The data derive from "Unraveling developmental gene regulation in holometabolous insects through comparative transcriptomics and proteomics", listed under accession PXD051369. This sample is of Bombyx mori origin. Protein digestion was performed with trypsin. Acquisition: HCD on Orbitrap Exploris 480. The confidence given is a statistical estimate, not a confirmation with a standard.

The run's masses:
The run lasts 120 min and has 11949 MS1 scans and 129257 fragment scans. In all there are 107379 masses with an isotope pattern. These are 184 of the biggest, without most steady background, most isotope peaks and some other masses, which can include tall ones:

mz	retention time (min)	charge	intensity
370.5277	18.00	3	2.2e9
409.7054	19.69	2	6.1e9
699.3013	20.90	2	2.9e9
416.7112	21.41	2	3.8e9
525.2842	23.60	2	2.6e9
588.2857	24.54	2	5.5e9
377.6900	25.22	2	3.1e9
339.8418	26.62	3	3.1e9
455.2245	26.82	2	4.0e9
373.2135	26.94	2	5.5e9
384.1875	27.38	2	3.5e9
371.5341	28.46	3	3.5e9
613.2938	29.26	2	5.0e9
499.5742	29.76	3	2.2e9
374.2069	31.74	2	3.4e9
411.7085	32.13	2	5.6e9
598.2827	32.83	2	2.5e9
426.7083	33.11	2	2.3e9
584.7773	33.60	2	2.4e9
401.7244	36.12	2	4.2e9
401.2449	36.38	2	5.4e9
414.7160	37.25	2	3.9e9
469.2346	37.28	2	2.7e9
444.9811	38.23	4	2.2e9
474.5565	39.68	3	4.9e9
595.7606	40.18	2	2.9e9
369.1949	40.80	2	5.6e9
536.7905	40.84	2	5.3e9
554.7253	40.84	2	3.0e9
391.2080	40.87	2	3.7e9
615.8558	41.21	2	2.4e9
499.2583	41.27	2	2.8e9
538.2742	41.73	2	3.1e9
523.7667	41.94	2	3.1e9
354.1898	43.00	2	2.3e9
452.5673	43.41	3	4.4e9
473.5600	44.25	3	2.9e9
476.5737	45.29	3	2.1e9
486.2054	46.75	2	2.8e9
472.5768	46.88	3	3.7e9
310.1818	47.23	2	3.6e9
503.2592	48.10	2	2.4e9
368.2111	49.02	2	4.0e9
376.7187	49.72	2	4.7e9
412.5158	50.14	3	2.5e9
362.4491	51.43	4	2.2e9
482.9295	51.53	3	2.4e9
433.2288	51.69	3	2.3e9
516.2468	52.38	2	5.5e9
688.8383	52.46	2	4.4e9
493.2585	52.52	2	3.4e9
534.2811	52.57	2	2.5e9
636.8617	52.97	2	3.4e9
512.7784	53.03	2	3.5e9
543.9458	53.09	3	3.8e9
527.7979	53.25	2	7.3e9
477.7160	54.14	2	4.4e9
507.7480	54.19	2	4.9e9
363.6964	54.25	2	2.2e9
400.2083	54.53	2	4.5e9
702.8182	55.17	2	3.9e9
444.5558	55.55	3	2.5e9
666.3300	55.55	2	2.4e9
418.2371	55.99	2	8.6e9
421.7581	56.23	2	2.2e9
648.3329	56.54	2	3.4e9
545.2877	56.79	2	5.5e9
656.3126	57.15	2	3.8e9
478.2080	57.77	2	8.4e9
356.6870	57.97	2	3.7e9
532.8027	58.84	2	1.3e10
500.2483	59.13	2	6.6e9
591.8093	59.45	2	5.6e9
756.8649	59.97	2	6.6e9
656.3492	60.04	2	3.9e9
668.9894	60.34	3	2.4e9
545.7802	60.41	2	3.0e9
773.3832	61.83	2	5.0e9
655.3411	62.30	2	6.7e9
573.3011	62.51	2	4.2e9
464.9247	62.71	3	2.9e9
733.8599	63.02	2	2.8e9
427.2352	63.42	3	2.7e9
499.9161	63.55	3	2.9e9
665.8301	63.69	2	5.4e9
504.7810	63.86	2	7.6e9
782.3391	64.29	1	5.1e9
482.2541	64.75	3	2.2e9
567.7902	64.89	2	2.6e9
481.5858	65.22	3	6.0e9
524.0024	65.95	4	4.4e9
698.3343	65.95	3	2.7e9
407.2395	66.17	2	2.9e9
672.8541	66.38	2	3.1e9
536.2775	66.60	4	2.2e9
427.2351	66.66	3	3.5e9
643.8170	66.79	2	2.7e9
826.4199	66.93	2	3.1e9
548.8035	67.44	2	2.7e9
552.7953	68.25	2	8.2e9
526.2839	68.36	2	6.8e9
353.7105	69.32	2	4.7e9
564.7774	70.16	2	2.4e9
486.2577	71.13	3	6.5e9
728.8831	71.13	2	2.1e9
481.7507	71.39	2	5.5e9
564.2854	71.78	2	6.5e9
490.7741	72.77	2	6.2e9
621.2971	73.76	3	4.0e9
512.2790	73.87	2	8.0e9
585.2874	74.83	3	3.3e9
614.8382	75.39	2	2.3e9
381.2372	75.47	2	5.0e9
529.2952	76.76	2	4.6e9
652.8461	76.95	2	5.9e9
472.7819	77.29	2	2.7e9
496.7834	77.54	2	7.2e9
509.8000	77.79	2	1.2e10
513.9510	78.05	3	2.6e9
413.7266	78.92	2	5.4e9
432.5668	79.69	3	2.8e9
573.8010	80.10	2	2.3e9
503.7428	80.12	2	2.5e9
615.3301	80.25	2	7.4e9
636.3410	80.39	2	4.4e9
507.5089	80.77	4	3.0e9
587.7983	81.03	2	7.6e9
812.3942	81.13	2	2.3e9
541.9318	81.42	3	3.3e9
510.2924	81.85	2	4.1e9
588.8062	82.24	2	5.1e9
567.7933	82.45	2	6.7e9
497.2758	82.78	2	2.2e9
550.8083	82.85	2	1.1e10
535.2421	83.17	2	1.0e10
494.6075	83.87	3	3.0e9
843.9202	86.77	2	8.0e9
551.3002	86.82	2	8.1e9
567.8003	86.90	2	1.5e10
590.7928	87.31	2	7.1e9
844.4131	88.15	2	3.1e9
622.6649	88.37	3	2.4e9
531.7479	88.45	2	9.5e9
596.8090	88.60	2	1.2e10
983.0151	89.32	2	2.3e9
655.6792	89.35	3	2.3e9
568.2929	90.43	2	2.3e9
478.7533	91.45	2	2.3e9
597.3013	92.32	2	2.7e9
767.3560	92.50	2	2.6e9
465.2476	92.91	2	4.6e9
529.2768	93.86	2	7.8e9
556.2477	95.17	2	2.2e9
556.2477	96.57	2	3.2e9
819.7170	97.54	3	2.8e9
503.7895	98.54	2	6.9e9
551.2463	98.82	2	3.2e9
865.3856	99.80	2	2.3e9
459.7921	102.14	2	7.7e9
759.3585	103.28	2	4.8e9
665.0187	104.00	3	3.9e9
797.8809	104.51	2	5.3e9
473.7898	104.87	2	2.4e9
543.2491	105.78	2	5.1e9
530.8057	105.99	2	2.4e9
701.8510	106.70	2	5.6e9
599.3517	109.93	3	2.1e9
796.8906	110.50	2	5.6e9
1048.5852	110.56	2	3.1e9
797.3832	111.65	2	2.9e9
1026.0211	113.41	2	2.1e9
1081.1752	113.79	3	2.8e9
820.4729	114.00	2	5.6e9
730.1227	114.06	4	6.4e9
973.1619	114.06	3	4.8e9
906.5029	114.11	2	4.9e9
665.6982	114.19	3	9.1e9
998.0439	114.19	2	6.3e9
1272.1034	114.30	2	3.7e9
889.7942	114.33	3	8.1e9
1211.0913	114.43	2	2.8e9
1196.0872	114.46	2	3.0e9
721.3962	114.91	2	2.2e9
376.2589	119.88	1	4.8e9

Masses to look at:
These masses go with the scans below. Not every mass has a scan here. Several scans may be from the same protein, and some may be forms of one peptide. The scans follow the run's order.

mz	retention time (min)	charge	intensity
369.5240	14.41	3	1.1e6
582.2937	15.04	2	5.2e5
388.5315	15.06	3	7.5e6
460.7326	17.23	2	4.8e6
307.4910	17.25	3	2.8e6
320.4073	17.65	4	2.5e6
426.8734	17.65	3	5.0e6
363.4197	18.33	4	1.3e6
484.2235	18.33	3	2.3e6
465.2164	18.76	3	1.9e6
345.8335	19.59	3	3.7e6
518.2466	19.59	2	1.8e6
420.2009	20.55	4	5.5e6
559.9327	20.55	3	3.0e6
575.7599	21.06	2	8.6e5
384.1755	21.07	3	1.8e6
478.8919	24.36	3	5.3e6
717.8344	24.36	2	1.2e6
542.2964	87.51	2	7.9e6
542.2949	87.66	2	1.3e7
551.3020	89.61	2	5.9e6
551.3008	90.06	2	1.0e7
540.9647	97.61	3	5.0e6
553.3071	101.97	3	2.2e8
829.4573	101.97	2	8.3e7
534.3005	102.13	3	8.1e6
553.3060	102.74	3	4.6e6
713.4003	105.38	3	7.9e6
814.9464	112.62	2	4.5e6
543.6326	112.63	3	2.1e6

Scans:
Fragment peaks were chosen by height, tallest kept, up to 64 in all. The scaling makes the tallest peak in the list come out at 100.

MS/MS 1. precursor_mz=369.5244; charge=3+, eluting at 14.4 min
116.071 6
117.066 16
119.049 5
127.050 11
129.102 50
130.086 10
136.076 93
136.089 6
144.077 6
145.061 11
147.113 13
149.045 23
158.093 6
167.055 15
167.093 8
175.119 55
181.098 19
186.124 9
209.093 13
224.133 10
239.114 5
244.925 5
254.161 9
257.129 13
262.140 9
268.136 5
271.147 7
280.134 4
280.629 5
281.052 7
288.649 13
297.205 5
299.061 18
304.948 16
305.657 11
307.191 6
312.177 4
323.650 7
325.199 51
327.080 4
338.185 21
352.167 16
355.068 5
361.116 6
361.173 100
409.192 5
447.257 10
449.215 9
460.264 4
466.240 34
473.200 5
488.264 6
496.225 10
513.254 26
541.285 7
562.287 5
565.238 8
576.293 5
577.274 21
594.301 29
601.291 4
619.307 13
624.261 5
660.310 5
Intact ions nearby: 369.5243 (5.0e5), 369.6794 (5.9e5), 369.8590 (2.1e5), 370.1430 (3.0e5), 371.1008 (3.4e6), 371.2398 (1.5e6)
ID: RPAYGDGKDK
How sure: 0.99
Ion assignments: y1-H2O at 129.102, y1-NH3 at 130.086, immonium Y at 136.076, y1 at 147.113, y4^2 at 224.133, b2 at 254.161, y2 at 262.140, a3 at 297.205, b3-H2O at 307.191, b3 at 325.199, y4 at 447.257, a4 at 460.264, b4 at 488.264, y5 at 562.287, y6-H2O at 601.291, y6 at 619.307, b6 at 660.310

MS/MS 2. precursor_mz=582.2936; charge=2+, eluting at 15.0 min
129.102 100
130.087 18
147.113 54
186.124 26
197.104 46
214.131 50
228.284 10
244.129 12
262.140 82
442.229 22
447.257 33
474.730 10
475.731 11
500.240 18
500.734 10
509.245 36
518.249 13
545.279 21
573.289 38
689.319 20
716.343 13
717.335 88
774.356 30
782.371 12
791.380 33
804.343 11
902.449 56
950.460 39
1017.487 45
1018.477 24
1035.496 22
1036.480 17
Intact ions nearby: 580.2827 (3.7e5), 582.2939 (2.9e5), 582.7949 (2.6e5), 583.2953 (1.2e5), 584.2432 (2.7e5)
Compared with scan 1, this peptide measures about 57.02 Da heavier. The peaks in common include that scan's y1, y2 and y4. Shifted by that mass: scan 1's b4 to 545.279 (b5 here), b6 to 717.335 (b7 here).
ID: GRPAYGDGKDK
How sure: 0.99
Ion assignments: y1-H2O at 129.102, y1-NH3 at 130.087, y1 at 147.113, int(GK) at 186.124, b2-NH3 at 197.104, b2 at 214.131, y2-H2O at 244.129, y2 at 262.140, y4 at 447.257, y9^2 at 475.731, b10-H2O^2 at 500.240, b10-NH3^2 at 500.734, b10^2 at 509.245, b5 at 545.279, p-H2O^2 at 573.289, b7 at 717.335, b8 at 774.356, y7 at 782.371, b9 at 902.449, y9 at 950.460, b10 at 1017.487

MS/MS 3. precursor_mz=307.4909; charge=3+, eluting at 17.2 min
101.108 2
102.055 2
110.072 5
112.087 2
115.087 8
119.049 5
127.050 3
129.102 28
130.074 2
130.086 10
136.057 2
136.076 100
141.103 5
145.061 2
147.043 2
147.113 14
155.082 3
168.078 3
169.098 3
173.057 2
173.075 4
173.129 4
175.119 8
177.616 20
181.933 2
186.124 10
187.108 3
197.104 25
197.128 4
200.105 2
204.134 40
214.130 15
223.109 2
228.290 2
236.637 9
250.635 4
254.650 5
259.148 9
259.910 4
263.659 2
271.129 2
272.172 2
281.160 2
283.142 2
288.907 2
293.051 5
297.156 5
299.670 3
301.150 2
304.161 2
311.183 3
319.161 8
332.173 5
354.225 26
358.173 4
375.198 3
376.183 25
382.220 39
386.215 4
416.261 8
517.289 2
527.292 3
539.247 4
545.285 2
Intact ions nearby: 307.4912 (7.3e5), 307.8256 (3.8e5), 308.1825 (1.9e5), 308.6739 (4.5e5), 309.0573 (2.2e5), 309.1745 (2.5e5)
Compared with scan 2, this peptide measures about 243.12 Da lighter. Recurring here: scan 2's b2, b5 and y1. Shifted by that mass: scan 2's y4 to 204.134 (y2 here), y7 to 539.247 (y5 here).
ID: GRPAYGDGK
How sure: 0.99
Ion assignments: immonium K at 101.108, immonium R-NH3 at 112.087, y1-H2O at 129.102, y1-NH3 at 130.086, immonium Y at 136.076, int(PA-CO) at 141.103, int(GD-CO) at 145.061, y1 at 147.113, int(PA) at 169.098, int(GD) at 173.057, y2-H2O at 186.124, y2-NH3 at 187.108, b2-NH3 at 197.104, y2 at 204.134, b2 at 214.130, y3-H2O at 301.150, b3 at 311.183, y3 at 319.161, a4 at 354.225, y4-H2O at 358.173, y4 at 376.183, b4 at 382.220, a5 at 517.289, y5 at 539.247, b5 at 545.285

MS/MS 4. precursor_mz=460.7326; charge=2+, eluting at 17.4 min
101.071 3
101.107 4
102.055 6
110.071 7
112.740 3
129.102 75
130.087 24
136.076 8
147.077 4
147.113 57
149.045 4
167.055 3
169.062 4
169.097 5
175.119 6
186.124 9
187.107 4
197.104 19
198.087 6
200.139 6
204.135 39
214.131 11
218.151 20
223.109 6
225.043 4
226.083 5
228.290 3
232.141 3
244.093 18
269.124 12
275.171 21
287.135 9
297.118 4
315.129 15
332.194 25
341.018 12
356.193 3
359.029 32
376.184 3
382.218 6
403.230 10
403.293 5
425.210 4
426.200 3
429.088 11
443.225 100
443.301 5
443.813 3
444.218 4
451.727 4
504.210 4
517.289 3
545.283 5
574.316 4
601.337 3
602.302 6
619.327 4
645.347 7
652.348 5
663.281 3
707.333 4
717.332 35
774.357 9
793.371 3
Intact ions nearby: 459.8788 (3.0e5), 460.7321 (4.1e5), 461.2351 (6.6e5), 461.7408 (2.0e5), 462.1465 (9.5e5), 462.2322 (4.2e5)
The same neutral mass as scan 3, at another charge and at about the same time. The peaks in common include scan 3's b2, b4, b5, y1, y2 and y4.
ID: GRPAYGDGK
How sure: 0.99
Ion assignments: immonium K at 101.107, y1-H2O at 129.102, y1-NH3 at 130.087, immonium Y at 136.076, y1 at 147.113, y2-H2O at 186.124, y2-NH3 at 187.107, b2-NH3 at 197.104, y2 at 204.135, b2 at 214.131, y4 at 376.184, b4 at 382.218, p-H2O^2 at 451.727, int(PAYGD) at 504.210, a5 at 517.289, b5 at 545.283, b6 at 602.302, y7 at 707.333, b7 at 717.332, b8 at 774.357

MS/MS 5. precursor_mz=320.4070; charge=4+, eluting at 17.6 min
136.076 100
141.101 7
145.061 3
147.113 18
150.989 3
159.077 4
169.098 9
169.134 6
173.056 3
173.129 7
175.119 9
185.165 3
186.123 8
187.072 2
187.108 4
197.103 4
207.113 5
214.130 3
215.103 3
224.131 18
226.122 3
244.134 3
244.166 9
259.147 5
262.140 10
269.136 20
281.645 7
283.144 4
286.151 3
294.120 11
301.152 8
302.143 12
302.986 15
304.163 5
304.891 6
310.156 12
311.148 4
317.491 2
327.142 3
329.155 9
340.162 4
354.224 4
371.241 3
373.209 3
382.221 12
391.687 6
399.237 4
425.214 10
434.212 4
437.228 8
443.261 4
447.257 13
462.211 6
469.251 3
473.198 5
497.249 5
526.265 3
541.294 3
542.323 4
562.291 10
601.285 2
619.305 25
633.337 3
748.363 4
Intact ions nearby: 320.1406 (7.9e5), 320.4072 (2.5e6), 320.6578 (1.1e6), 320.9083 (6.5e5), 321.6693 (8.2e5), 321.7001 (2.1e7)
Against scan 2, this peptide measures about 115.03 Da heavier. Recurring here: that scan's y1, y2 and y4. Shifted by that mass: that scan's b2 to 329.155 (b3 here).
ID: DGRPAYGDGKDK
How sure: 0.99
Ion assignments: immonium Y at 136.076, int(PA-CO) at 141.101, a2 at 145.061, y1 at 147.113, int(PA) at 169.098, b2 at 173.056, int(GK) at 186.123, y3-NH3^2 at 187.108, int(GR) at 214.130, y4^2 at 224.131, y2 at 262.140, y5^2 at 281.645, y6-H2O^2 at 301.152, y6^2 at 310.156, b3-H2O at 311.148, y9^3 at 317.491, b3 at 329.155, y3-NH3 at 373.209, int(GRPA) at 382.221, y7^2 at 391.687, y4 at 447.257, a5 at 469.251, b5 at 497.249, y6 at 619.305

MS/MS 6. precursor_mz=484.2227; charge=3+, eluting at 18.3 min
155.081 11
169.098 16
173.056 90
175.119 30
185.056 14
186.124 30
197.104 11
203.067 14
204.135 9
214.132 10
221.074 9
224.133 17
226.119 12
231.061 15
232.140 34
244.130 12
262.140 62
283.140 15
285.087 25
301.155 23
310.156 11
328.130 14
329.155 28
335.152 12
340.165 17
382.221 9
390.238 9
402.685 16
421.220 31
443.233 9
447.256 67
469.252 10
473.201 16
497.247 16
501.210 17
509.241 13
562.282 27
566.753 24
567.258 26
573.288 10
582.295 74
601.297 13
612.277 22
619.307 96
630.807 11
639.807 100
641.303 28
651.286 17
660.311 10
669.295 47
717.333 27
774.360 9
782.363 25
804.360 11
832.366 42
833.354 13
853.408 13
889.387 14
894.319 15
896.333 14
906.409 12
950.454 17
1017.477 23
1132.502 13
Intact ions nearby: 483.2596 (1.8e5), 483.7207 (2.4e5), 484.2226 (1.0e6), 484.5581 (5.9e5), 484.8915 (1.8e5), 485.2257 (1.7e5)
Relative to scan 5, this peptide measures about 172.05 Da heavier. Recurring here: that scan's y2, y4, y4^2, y6 and y6^2. Shifted by that mass: that scan's b3 to 501.210 (b5 here), b5 to 669.295 (b7 here).
ID: GDDGRPAYGDGKDK
How sure: 0.99
Ion assignments: int(PA) at 169.098, b2 at 173.056, int(GK) at 186.124, int(DD-CO) at 203.067, int(GR) at 214.132, y4^2 at 224.133, int(DD) at 231.061, y2-H2O at 244.130, y2 at 262.140, y6-H2O^2 at 301.155, y6^2 at 310.156, int(DGR) at 329.155, b7^2 at 335.152, int(GRPA) at 382.221, y3 at 390.238, y4 at 447.256, b5 at 501.210, y5 at 562.282, y11-H2O^2 at 573.288, y11^2 at 582.295, y6-H2O at 601.297, y6 at 619.307, y12-H2O^2 at 630.807, y12^2 at 639.807, a7 at 641.303, b7-H2O at 651.286, b7 at 669.295, y7 at 782.363, a8 at 804.360, b8 at 832.366, y8 at 853.408, b9 at 889.387, y9 at 950.454

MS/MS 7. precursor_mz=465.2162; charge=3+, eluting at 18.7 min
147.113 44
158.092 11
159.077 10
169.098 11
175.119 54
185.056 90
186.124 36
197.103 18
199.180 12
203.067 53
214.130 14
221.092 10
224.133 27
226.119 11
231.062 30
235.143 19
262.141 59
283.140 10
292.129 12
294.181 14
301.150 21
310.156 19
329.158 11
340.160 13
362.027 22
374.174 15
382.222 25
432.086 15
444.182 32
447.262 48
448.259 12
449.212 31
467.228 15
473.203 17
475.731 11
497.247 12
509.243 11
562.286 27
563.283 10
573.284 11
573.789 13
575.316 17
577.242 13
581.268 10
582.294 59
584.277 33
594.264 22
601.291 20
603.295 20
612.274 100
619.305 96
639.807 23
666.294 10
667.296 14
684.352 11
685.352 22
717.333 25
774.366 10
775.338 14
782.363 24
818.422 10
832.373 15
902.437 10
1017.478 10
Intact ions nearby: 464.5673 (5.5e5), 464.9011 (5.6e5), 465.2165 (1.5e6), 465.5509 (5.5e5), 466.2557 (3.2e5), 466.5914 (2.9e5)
Relative to scan 6, this peptide measures about 57.02 Da lighter. Recurring here: that scan's y4, y4^2, y5, y6, y6^2, y7, y11^2 and y12^2. Moved by the same mass: that scan's b5 to 444.182 (b4 here), b7 to 612.274 (b6 here), b8 to 775.338 (b7 here).
ID: DDGRPAYGDGKDK
How sure: 0.99
Ion assignments: y1 at 147.113, int(PA) at 169.098, int(GK) at 186.124, a2 at 203.067, int(GR) at 214.130, int(YG) at 221.092, y4^2 at 224.133, b2 at 231.062, y2 at 262.141, int(AYG) at 292.129, y6-H2O^2 at 301.150, y6^2 at 310.156, int(DGR) at 329.158, int(GRPA) at 382.222, b4 at 444.182, y4 at 447.262, y9^2 at 475.731, y5 at 562.286, y11-H2O^2 at 573.284, y11-NH3^2 at 573.789, y11^2 at 582.294, a6 at 584.277, b6-H2O at 594.264, y6-H2O at 601.291, b6 at 612.274, y6 at 619.305, y12^2 at 639.807, b7 at 775.338, y7 at 782.363

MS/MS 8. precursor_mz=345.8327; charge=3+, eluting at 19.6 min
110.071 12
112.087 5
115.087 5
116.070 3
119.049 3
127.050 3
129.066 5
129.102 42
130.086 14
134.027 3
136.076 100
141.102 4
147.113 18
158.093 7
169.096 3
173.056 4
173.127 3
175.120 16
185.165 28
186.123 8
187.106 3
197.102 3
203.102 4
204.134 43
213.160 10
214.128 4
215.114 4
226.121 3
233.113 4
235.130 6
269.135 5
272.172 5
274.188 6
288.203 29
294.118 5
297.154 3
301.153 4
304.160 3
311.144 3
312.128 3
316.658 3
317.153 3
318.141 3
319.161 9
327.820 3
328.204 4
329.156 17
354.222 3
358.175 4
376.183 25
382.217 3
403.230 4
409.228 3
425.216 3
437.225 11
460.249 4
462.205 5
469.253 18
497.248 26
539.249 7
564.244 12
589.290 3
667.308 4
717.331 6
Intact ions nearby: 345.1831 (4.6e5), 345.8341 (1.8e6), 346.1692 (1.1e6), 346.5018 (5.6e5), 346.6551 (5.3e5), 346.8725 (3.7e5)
Against scan 3, this peptide measures about 115.03 Da heavier. Recurring here: that scan's y1, y2, y3, y4 and y5. Shifted by that mass: that scan's b2 to 329.156 (b3 here), b4 to 497.248 (b5 here).
ID: DGRPAYGDGK
How sure: 0.99
Ion assignments: immonium R-NH3 at 112.087, y1-H2O at 129.102, y1-NH3 at 130.086, immonium Y at 136.076, int(PA-CO) at 141.102, y1 at 147.113, int(PA) at 169.096, b2 at 173.056, y2-H2O at 186.123, y2-NH3 at 187.106, y2 at 204.134, int(GR) at 214.128, y3-H2O at 301.153, b3-H2O at 311.144, b3-NH3 at 312.128, y3 at 319.161, b3 at 329.156, y4-H2O at 358.175, y4 at 376.183, int(GRPA) at 382.217, a5 at 469.253, b5 at 497.248, y5 at 539.249, b7 at 717.331

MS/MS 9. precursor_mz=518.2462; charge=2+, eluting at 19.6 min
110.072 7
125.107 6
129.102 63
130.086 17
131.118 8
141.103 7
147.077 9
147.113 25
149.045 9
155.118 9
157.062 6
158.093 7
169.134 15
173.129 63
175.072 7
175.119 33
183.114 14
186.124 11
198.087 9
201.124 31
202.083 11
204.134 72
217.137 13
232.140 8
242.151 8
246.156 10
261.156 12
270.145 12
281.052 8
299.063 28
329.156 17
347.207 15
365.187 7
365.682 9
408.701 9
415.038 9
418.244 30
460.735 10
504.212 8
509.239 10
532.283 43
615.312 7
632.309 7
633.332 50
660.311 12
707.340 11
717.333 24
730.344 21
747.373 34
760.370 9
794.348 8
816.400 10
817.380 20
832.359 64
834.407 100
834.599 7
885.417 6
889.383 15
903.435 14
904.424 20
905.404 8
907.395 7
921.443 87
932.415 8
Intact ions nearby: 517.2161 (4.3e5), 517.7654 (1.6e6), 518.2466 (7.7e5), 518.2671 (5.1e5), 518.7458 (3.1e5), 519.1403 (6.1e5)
Same neutral mass as scan 8, at another charge and at about the same time. Shared peaks include scan 8's b3, b7, y1 and y2.
ID: DGRPAYGDGK
How sure: 0.99
Ion assignments: y1-H2O at 129.102, y1-NH3 at 130.086, y1 at 147.113, y2-H2O at 186.124, y2 at 204.134, b3 at 329.156, y9^2 at 460.735, int(PAYGD) at 504.212, p-H2O^2 at 509.239, b6 at 660.311, y7 at 707.340, b7 at 717.333, b8 at 832.359, b9 at 889.383, y9-NH3 at 903.435

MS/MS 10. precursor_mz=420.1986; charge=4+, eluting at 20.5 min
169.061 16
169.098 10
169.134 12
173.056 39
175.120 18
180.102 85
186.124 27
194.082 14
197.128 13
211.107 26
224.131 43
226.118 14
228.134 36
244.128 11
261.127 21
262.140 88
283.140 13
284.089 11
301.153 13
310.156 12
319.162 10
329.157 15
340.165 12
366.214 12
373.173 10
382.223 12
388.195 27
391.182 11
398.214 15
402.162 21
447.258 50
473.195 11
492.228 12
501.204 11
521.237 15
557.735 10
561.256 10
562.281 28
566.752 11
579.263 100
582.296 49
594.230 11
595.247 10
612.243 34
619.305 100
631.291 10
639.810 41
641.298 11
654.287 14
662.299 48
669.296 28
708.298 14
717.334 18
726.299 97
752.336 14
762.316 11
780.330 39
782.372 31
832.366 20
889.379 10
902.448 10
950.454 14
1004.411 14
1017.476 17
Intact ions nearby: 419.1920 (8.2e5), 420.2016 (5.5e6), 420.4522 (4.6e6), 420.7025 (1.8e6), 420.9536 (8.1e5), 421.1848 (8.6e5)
Against scan 6, the neutral mass is about 227.12 Da heavier. Recurring here: that scan's y4^2, y5, y6, y6^2, y7, y9, y11^2 and y12^2.
ID: VQGDDGRPAYGDGKDK
How sure: 0.90
Ion assignments: b2-NH3 at 211.107, y4^2 at 224.131, b2 at 228.134, y2-H2O at 244.128, y2 at 262.140, y6-H2O^2 at 301.153, y6^2 at 310.156, int(DGR) at 329.157, y4 at 447.258, b10-H2O^2 at 521.237, y5 at 562.281, y11^2 at 582.296, y6 at 619.305, y12-NH3^2 at 631.291, y12^2 at 639.810, y7 at 782.372, y9 at 950.454

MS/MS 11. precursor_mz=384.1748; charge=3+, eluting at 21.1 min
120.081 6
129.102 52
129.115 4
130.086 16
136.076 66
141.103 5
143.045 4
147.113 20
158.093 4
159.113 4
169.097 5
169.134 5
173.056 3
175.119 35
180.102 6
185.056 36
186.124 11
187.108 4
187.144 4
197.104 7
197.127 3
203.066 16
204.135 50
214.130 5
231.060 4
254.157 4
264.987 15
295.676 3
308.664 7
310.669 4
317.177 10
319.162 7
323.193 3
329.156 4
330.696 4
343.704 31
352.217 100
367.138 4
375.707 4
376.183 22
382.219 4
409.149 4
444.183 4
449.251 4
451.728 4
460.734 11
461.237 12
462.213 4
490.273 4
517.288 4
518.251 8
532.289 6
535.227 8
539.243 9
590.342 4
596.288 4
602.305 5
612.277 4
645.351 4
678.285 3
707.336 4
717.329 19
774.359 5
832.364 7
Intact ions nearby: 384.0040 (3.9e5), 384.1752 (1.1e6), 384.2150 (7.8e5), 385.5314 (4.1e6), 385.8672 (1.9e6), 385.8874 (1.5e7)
Relative to scan 9, this peptide measures about 115.02 Da heavier. Shared peaks include that scan's y1, y2, y7 and y9^2. Shifted by that mass: scan 9's b3 to 444.183 (b4 here), b7 to 832.364 (b8 here).
ID: DDGRPAYGDGK
How sure: 0.99
Ion assignments: y1-H2O at 129.102, immonium R at 129.115, y1-NH3 at 130.086, immonium Y at 136.076, y1 at 147.113, y2-H2O at 186.124, y2-NH3 at 187.108, a2 at 203.066, y2 at 204.135, b2 at 231.060, y3 at 319.162, int(DGR) at 329.156, y4 at 376.183, int(GRPA) at 382.219, b4 at 444.183, y9-H2O^2 at 451.728, y9^2 at 460.734, y9^2 13C at 461.237, y10^2 at 518.251, y5 at 539.243, b6 at 612.277, y7 at 707.336, b8 at 832.364

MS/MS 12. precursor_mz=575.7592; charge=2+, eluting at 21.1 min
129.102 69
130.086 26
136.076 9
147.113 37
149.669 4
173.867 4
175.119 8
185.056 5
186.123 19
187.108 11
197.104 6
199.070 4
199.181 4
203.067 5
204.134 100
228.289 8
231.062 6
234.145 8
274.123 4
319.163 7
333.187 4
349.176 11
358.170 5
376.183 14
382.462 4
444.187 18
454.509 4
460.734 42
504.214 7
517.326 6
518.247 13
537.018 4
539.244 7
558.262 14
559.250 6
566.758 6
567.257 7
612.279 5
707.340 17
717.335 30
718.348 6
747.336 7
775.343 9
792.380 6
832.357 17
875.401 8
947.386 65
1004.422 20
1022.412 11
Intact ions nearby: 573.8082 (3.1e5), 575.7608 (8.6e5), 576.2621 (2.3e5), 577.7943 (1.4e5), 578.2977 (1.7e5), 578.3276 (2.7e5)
The same neutral mass as scan 11, in a different charge state and at about the same time. Shared peaks include scan 11's y1, y2, y3, y4, y5, y7, y9^2 and y10^2.
ID: DDGRPAYGDGK
How sure: 0.99
Ion assignments: y1-H2O at 129.102, y1-NH3 at 130.086, immonium Y at 136.076, y1 at 147.113, y2-H2O at 186.123, y2-NH3 at 187.108, a2 at 203.067, y2 at 204.134, b2 at 231.062, y3 at 319.163, y4-H2O at 358.170, y4 at 376.183, b4 at 444.187, y9^2 at 460.734, int(PAYGD) at 504.214, y10^2 at 518.247, y5 at 539.244, p-H2O^2 at 566.758, p-H2O^2 13C at 567.257, b6 at 612.279, y7 at 707.340, b7 at 775.343, b8 at 832.357, b9 at 947.386

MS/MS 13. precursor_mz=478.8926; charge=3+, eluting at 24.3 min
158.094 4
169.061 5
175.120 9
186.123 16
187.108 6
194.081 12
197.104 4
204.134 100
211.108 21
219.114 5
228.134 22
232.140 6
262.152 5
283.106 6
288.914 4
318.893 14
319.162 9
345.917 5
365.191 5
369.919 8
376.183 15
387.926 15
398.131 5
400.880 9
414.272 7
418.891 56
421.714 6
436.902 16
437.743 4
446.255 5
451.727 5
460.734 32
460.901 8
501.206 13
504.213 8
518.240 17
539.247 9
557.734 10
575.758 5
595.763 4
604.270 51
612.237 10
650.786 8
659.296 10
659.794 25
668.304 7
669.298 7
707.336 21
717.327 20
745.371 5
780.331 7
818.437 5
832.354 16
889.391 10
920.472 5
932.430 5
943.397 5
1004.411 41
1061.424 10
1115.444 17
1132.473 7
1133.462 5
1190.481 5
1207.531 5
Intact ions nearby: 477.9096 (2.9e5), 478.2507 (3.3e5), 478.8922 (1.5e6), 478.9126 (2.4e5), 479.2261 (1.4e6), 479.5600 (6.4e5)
Compared with scan 10, the neutral mass is about 243.11 Da lighter. The peaks in common include that scan's b2. Shifted by that mass, divided by the ion's charge: that scan's y9 to 707.336 (y7 here), y11^2 to 460.734 (y9^2 here).
ID: VQGDDGRPAYGDGK
How sure: 0.99
Ion assignments: y2-H2O at 186.123, y2-NH3 at 187.108, y2 at 204.134, b2-NH3 at 211.108, b2 at 228.134, y3 at 319.162, y4 at 376.183, y9-H2O^2 at 451.727, y9^2 at 460.734, int(PAYGD) at 504.213, y10^2 at 518.240, y5 at 539.247, y11^2 at 575.758, y12-NH3^2 at 595.763, y12^2 at 604.270, y13-H2O^2 at 659.296, y13-NH3^2 at 659.794, y13^2 at 668.304, y7 at 707.336, y9 at 920.472, y12 at 1207.531

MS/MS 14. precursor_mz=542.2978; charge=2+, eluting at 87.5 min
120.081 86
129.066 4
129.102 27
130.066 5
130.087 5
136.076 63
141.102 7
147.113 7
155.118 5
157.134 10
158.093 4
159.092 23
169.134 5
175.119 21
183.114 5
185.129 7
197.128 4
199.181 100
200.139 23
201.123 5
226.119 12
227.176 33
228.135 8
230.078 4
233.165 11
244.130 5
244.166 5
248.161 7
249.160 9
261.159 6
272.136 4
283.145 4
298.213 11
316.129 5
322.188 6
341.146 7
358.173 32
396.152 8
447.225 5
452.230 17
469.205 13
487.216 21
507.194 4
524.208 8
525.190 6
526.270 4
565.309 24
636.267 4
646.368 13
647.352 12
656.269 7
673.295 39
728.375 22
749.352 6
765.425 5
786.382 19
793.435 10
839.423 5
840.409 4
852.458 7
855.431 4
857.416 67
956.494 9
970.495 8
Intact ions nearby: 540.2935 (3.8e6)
ID: LIALWEN(-nh3)NK
How sure: 0.40
Not ruled out: LIALWENN(-nh3)K (0.35); another sequence or form (0.25)
Ion assignments, assuming the first: y1-H2O at 129.102, y1-NH3 at 130.087, y1 at 147.113, int(IA-CO) at 157.134, immonium W at 159.092, int(IA) at 185.129, a2 at 199.181, b2 at 227.176, y2-NH3 at 244.130, y2 at 261.159, b3 at 298.213, int(WE) at 316.129, y3-NH3 at 341.146, y3 at 358.173, y4-H2O at 469.205, y4 at 487.216, y5-NH3 at 656.269, y5 at 673.295, y6 at 786.382, y7 at 857.416, y8 at 970.495

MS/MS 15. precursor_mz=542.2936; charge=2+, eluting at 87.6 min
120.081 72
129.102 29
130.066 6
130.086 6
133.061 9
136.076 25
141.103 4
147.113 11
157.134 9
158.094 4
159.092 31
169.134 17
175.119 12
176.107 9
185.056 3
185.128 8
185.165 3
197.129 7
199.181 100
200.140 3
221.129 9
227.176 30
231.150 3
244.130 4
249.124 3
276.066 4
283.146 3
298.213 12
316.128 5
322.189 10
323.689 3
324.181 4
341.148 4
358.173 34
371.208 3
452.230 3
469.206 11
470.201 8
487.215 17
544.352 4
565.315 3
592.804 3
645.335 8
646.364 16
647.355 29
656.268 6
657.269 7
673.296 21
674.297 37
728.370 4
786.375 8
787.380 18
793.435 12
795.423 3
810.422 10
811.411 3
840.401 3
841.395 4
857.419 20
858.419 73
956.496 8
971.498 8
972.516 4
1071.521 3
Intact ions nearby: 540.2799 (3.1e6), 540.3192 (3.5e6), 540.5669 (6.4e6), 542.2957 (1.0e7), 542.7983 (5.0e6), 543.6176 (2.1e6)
ID: LIALWENN(-nh3)K
How sure: 0.55
Not ruled out: LIALWEN(-nh3)NK (0.20); another sequence or form (0.25)
Ion assignments, assuming the first: y1-H2O at 129.102, y1-NH3 at 130.086, y1 at 147.113, immonium W at 159.092, a2 at 199.181, b2 at 227.176, y2 at 244.130, b3 at 298.213, y3-NH3 at 341.148, y3 at 358.173, int(ALW) at 371.208, y4-H2O at 469.206, y4 at 487.215, y5-NH3 at 656.268, y5 at 673.296, y6 at 786.375, y7 at 857.419

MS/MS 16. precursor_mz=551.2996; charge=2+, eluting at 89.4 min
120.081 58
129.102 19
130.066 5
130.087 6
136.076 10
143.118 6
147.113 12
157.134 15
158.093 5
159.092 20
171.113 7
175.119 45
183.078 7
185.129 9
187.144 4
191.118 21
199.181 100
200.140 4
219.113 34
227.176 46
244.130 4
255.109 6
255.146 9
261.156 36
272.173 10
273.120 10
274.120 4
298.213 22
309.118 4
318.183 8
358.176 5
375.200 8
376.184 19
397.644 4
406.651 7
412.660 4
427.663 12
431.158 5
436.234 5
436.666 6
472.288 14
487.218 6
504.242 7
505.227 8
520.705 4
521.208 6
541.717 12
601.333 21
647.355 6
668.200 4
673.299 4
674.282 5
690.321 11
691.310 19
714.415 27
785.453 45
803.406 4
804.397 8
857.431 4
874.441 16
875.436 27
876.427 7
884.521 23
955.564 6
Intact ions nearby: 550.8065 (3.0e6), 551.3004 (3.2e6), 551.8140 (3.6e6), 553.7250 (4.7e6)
ID: LIALWEN(deam)NK
How sure: 0.98
Ion assignments: y1-H2O at 129.102, y1-NH3 at 130.087, y1 at 147.113, immonium W at 159.092, a2 at 199.181, b2 at 227.176, y2-NH3 at 244.130, y2 at 261.156, b3 at 298.213, y3-H2O at 358.176, y3 at 376.184, int(WEN(deam)) at 431.158, y4-H2O at 487.218, y4 at 505.227, y5-H2O at 673.299, y5-NH3 at 674.282, y5 at 691.310, y6 at 804.397, y7 at 875.436

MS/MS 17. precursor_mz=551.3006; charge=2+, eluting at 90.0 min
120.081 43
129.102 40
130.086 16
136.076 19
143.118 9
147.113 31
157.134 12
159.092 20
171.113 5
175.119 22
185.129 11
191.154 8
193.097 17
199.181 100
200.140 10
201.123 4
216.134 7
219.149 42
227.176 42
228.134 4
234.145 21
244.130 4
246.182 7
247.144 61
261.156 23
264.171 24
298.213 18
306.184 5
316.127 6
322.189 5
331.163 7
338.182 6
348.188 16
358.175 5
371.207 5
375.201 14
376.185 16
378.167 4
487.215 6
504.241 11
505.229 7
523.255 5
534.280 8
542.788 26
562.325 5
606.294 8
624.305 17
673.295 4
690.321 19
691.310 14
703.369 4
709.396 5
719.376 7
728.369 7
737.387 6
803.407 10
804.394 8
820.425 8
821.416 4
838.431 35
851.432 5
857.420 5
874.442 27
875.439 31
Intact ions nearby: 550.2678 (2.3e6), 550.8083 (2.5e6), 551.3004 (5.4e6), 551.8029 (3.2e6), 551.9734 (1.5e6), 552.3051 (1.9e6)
The same precursor as scan 16. The peaks in common include that scan's b3, y1, y2, y3, y4, y5, y6 and y7.
ID: LIALWEN(deam)NK
How sure: 0.90
Ion assignments: y1-H2O at 129.102, y1-NH3 at 130.086, y1 at 147.113, immonium W at 159.092, a2 at 199.181, b2 at 227.176, y2-NH3 at 244.130, y2 at 261.156, b3 at 298.213, y3-H2O at 358.175, int(ALW) at 371.207, y3 at 376.185, y4-H2O at 487.215, y4 at 505.229, p-NH3^2 at 542.788, y5-H2O at 673.295, y5 at 691.310, y6 at 804.394, y7-H2O at 857.420, y7 at 875.439

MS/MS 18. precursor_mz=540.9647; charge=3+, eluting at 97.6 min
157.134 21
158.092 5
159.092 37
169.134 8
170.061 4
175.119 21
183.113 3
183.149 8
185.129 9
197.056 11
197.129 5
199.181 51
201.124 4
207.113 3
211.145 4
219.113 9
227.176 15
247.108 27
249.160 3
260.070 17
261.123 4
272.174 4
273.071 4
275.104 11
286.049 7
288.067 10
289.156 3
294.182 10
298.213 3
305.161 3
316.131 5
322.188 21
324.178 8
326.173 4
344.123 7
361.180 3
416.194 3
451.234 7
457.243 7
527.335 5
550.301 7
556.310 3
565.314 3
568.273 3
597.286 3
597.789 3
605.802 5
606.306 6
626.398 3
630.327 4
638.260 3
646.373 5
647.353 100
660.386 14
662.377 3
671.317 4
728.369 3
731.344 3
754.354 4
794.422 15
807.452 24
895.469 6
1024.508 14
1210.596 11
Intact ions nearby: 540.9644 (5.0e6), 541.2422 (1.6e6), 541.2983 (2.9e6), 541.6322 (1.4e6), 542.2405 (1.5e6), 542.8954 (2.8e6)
ID: LIALWENN(-nh3)KVYFK
How sure: 0.35
Not ruled out: LIALWEN(-nh3)NKVYFK (0.35); another sequence or form (0.30)
Ion assignments, assuming the first: immonium W at 159.092, a2 at 199.181, b2 at 227.176, y2 at 294.182, b3 at 298.213, y3 at 457.243, y4 at 556.310, y9-NH3^2 at 597.286, y9-NH3^2 13C at 597.789, y9^2 at 605.802, y9^2 13C at 606.306, y7 at 895.469, y8 at 1024.508, y9 at 1210.596

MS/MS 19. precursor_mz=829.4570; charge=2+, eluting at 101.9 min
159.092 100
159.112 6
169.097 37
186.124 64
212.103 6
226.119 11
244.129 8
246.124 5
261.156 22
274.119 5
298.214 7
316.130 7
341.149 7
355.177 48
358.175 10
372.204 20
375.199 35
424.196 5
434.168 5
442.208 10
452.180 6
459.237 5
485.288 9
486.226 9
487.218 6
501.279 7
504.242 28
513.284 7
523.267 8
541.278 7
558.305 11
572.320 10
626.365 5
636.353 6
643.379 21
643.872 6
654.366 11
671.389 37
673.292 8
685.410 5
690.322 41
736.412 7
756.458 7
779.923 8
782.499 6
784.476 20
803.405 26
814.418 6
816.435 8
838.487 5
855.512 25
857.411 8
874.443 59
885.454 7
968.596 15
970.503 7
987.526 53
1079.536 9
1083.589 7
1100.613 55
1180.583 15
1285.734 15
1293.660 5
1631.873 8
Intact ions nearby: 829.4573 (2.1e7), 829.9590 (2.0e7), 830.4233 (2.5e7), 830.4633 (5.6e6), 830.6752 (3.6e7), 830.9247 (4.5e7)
ID: VSWK(cam)LIALWENNK
How sure: 0.90
Ion assignments: immonium W at 159.092, a2 at 159.112, b2-H2O at 169.097, y2-NH3 at 244.129, int(SW-CO) at 246.124, y2 at 261.156, int(SW) at 274.119, int(LIA) at 298.214, int(WE) at 316.130, b3-H2O at 355.177, y3-NH3 at 358.175, int(WK(cam)) at 372.204, y3 at 375.199, int(SWK(cam)) at 459.237, int(WK(cam)L) at 485.288, y4-H2O at 486.226, y4-NH3 at 487.218, y4 at 504.242, b4-NH3 at 541.278, b4 at 558.305, int(SWK(cam)L) at 572.320, b5-NH3 at 654.366, b5 at 671.389, y5-NH3 at 673.292, y5 at 690.322, y11^2 at 736.412, y12^2 at 779.923, b6 at 784.476, y6 at 803.405, b7-NH3 at 838.487, b7 at 855.512, y7-NH3 at 857.411, y7 at 874.443, b8 at 968.596, y8-NH3 at 970.503, y8 at 987.526, y9-NH3 at 1083.589, y9 at 1100.613, y10 at 1285.734

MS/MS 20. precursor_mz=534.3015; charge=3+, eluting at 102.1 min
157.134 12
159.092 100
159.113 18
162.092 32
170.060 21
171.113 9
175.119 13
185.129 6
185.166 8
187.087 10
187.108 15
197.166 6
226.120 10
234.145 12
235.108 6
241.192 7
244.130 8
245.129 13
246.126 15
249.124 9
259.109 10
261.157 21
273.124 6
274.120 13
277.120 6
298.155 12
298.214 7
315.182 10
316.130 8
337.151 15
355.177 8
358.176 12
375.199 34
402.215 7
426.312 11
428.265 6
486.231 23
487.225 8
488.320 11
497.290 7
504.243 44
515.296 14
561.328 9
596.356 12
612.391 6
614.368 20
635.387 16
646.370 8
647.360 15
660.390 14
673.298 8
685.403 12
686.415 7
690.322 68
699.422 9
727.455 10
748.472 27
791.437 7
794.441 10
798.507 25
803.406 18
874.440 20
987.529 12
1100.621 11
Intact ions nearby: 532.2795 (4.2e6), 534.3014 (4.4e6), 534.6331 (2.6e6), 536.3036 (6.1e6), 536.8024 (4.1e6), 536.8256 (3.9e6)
Relative to scan 19, this peptide measures about 57.02 Da lighter. Recurring here: scan 19's y2, y3, y4, y5, y6, y7, y8 and y9. Shifted by that mass: that scan's b5 to 614.368, b6 to 727.455.
ID: VSWKLIALWENNK
How sure: 0.99
Ion assignments: int(IA-CO) at 157.134, immonium W at 159.092, a2 at 159.113, int(IA) at 185.129, b2 at 187.108, y2-NH3 at 244.130, int(SW-CO) at 246.126, y2 at 261.157, int(SW) at 274.120, int(LIA) at 298.214, int(WK) at 315.182, int(WE) at 316.130, y5-NH3^2 at 337.151, b3-H2O at 355.177, y3-NH3 at 358.176, y3 at 375.199, int(SWK) at 402.215, int(KLIA) at 426.312, int(WKL) at 428.265, y4-H2O at 486.231, y4 at 504.243, int(SWKL) at 515.296, b5-H2O at 596.356, b5 at 614.368, y5-NH3 at 673.298, y5 at 690.322, b6 at 727.455, y6 at 803.406, y7 at 874.440, y8 at 987.529, y9 at 1100.621

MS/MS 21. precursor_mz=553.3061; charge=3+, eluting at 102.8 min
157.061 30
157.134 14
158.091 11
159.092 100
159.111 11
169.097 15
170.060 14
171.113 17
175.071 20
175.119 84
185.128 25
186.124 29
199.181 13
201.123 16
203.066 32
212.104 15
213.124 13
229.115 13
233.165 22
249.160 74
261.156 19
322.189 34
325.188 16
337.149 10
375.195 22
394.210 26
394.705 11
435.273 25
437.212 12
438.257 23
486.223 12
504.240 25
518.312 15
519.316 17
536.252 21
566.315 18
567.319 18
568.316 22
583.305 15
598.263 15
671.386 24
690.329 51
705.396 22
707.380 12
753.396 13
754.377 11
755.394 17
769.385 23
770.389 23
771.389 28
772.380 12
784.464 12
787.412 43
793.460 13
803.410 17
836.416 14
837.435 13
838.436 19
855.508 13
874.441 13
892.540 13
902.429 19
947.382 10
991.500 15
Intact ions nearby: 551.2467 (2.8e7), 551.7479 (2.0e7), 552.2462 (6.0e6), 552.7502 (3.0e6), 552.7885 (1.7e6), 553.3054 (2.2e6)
Same neutral mass as scan 19, at another charge. Shared peaks include that scan's b6, b7, y2, y3, y4, y5, y6 and y7.
ID: VSWK(cam)LIALWENNK
How sure: 0.55
Not ruled out: (cam)-VSWKLIALWENNK (0.15); another sequence or form (0.30)
Ion assignments, assuming the first: immonium W at 159.092, a2 at 159.111, b2-H2O at 169.097, y2 at 261.156, y5-NH3^2 at 337.149, y3 at 375.195, y4 at 504.240, b5 at 671.386, y5 at 690.329, b6 at 784.464, y6 at 803.410, b7 at 855.508, y7 at 874.441

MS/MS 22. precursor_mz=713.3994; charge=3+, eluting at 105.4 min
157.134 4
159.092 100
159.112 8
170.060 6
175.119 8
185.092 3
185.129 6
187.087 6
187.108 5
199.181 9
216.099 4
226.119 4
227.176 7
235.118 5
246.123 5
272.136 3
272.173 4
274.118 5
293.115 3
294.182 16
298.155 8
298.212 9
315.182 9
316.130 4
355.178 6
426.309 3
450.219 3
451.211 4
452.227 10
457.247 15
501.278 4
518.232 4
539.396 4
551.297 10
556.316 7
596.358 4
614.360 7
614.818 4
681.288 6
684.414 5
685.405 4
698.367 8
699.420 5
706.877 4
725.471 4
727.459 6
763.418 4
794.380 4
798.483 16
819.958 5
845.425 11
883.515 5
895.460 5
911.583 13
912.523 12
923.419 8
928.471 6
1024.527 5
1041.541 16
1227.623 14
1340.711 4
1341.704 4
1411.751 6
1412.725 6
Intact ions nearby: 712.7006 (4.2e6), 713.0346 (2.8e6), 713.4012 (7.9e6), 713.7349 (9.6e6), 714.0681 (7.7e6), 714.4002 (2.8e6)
Relative to scan 20, this peptide measures about 537.29 Da heavier. The peaks in common include scan 20's b2, b5 and b6. Shifted by that mass: that scan's y4 to 1041.541 (y8 here), y5 to 1227.623 (y9 here), y7 to 1411.751 (y11 here).
ID: VSWKLIALWENNKVYFK
How sure: 0.99
Ion assignments: int(IA-CO) at 157.134, immonium W at 159.092, a2 at 159.112, int(IA) at 185.129, b2 at 187.108, int(LI-CO) at 199.181, int(LI) at 227.176, int(SW-CO) at 246.123, int(SW) at 274.118, y2 at 294.182, int(LIA) at 298.212, int(WK) at 315.182, int(WE) at 316.130, b3-H2O at 355.178, int(KLIA) at 426.309, y3 at 457.247, b4 at 501.278, y4 at 556.316, b5-H2O at 596.358, b5 at 614.360, y5 at 684.414, b6 at 727.459, b7 at 798.483, y14^2 at 883.515, y7-NH3 at 895.460, b8 at 911.583, y8-NH3 at 1024.527, y8 at 1041.541, y9 at 1227.623, b11 at 1340.711, b11 13C at 1341.704, y11 at 1411.751

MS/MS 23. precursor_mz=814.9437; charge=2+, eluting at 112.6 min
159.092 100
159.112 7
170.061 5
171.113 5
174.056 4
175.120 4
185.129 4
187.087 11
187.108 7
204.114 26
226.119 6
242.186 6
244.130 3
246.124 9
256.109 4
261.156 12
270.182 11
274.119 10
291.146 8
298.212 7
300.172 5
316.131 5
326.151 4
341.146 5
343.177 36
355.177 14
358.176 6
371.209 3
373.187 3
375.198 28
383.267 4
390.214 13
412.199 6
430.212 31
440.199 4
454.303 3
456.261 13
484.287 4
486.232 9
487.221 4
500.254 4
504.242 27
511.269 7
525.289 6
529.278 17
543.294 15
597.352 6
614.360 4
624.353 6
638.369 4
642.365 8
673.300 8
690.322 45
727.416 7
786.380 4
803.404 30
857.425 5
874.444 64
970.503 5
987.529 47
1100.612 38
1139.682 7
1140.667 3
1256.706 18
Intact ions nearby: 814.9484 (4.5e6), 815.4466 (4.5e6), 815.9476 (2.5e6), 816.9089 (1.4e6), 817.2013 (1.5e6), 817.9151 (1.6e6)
Relative to scan 20, this peptide measures about 27.99 Da heavier. Recurring here: that scan's y2, y3, y4, y5, y6, y7, y8 and y9. Moved by the same mass: scan 20's b5 to 642.365.
ID: VSWK(fo)LIALWENNK
How sure: 0.90
Ion assignments: immonium W at 159.092, a2 at 159.112, int(IA) at 185.129, b2 at 187.108, int(K(fo)L-CO) at 242.186, y2-NH3 at 244.130, int(SW-CO) at 246.124, int(SW-H2O) at 256.109, y2 at 261.156, int(K(fo)L) at 270.182, int(SW) at 274.119, int(LIA) at 298.212, int(LW) at 300.172, int(WE) at 316.131, int(WK(fo)) at 343.177, b3-H2O at 355.177, y3-NH3 at 358.176, int(ALW) at 371.209, b3 at 373.187, y3 at 375.198, int(K(fo)LI) at 383.267, int(SWK(fo)-H2O) at 412.199, int(SWK(fo)) at 430.212, int(K(fo)LIA) at 454.303, int(WK(fo)L) at 456.261, y4-H2O at 486.232, int(ALWE) at 500.254, y4 at 504.242, b4-H2O at 511.269, b4 at 529.278, int(SWK(fo)L) at 543.294, b5-H2O at 624.353, b5 at 642.365, y5-NH3 at 673.300, y5 at 690.322, y6-NH3 at 786.380, y6 at 803.404, y7-NH3 at 857.425, y7 at 874.444, y8-NH3 at 970.503, y8 at 987.529, y9 at 1100.612, y10 at 1256.706

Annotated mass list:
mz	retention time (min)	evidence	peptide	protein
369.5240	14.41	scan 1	RPAYGDGKDK	LP3
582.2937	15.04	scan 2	GRPAYGDGKDK	LP3
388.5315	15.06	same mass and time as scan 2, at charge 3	GRPAYGDGKDK	LP3
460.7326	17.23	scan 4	GRPAYGDGK	LP3
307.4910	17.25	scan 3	GRPAYGDGK	LP3
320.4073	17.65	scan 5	DGRPAYGDGKDK	LP3
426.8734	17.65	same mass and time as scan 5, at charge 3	DGRPAYGDGKDK	LP3
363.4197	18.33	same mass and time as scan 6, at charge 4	GDDGRPAYGDGKDK	LP3
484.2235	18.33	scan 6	GDDGRPAYGDGKDK	LP3
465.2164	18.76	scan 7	DDGRPAYGDGKDK	LP3
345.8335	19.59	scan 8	DGRPAYGDGK	LP3
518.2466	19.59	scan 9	DGRPAYGDGK	LP3
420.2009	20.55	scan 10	VQGDDGRPAYGDGKDK	LP3
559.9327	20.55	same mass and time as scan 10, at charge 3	VQGDDGRPAYGDGKDK	LP3
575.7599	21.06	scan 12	DDGRPAYGDGK	LP3
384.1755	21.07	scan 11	DDGRPAYGDGK	LP3
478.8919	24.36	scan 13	VQGDDGRPAYGDGK	LP3
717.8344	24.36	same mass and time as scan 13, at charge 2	VQGDDGRPAYGDGK	LP3
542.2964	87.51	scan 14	LIALWEN(-nh3)NK (only a guess)	LP3 (or a close relative), if the peptide is right
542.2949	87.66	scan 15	LIALWENN(-nh3)K (uncertain)	LP3 (or a close relative), if the peptide is right
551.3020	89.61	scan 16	LIALWEN(deam)NK	LP3 (or a close relative)
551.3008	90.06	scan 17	LIALWEN(deam)NK	LP3 (or a close relative)
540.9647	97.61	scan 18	LIALWENN(-nh3)KVYFK (only a guess)	LP3 (or a close relative), if the peptide is right
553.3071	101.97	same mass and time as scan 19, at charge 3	VSWK(cam)LIALWENNK	LP3 (or a close relative)
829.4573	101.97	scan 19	VSWK(cam)LIALWENNK	LP3 (or a close relative)
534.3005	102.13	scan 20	VSWKLIALWENNK	LP3 (or a close relative)
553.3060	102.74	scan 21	VSWK(cam)LIALWENNK (uncertain)	LP3 (or a close relative), if the peptide is right
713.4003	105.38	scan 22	VSWKLIALWENNKVYFK	LP3 (or a close relative)
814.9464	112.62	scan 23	VSWK(fo)LIALWENNK	LP3 (or a close relative)
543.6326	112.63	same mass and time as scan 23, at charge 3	VSWK(fo)LIALWENNK	LP3 (or a close relative)

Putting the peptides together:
- Scans 1, 2, 3, 4, 5, 6, 7, 8, 9, 10, 11, 12, 13, 16, 17, 19, 20, 22 and 23: 13 peptides of Low molecular mass lipoprotein 3 (LP3, Q00802). These scans cover residues 124-139 and 144-160 of its 256 residues. 3 of the peptides could also come from a close relative. Scans 14, 15, 18 and 21 may belong here too.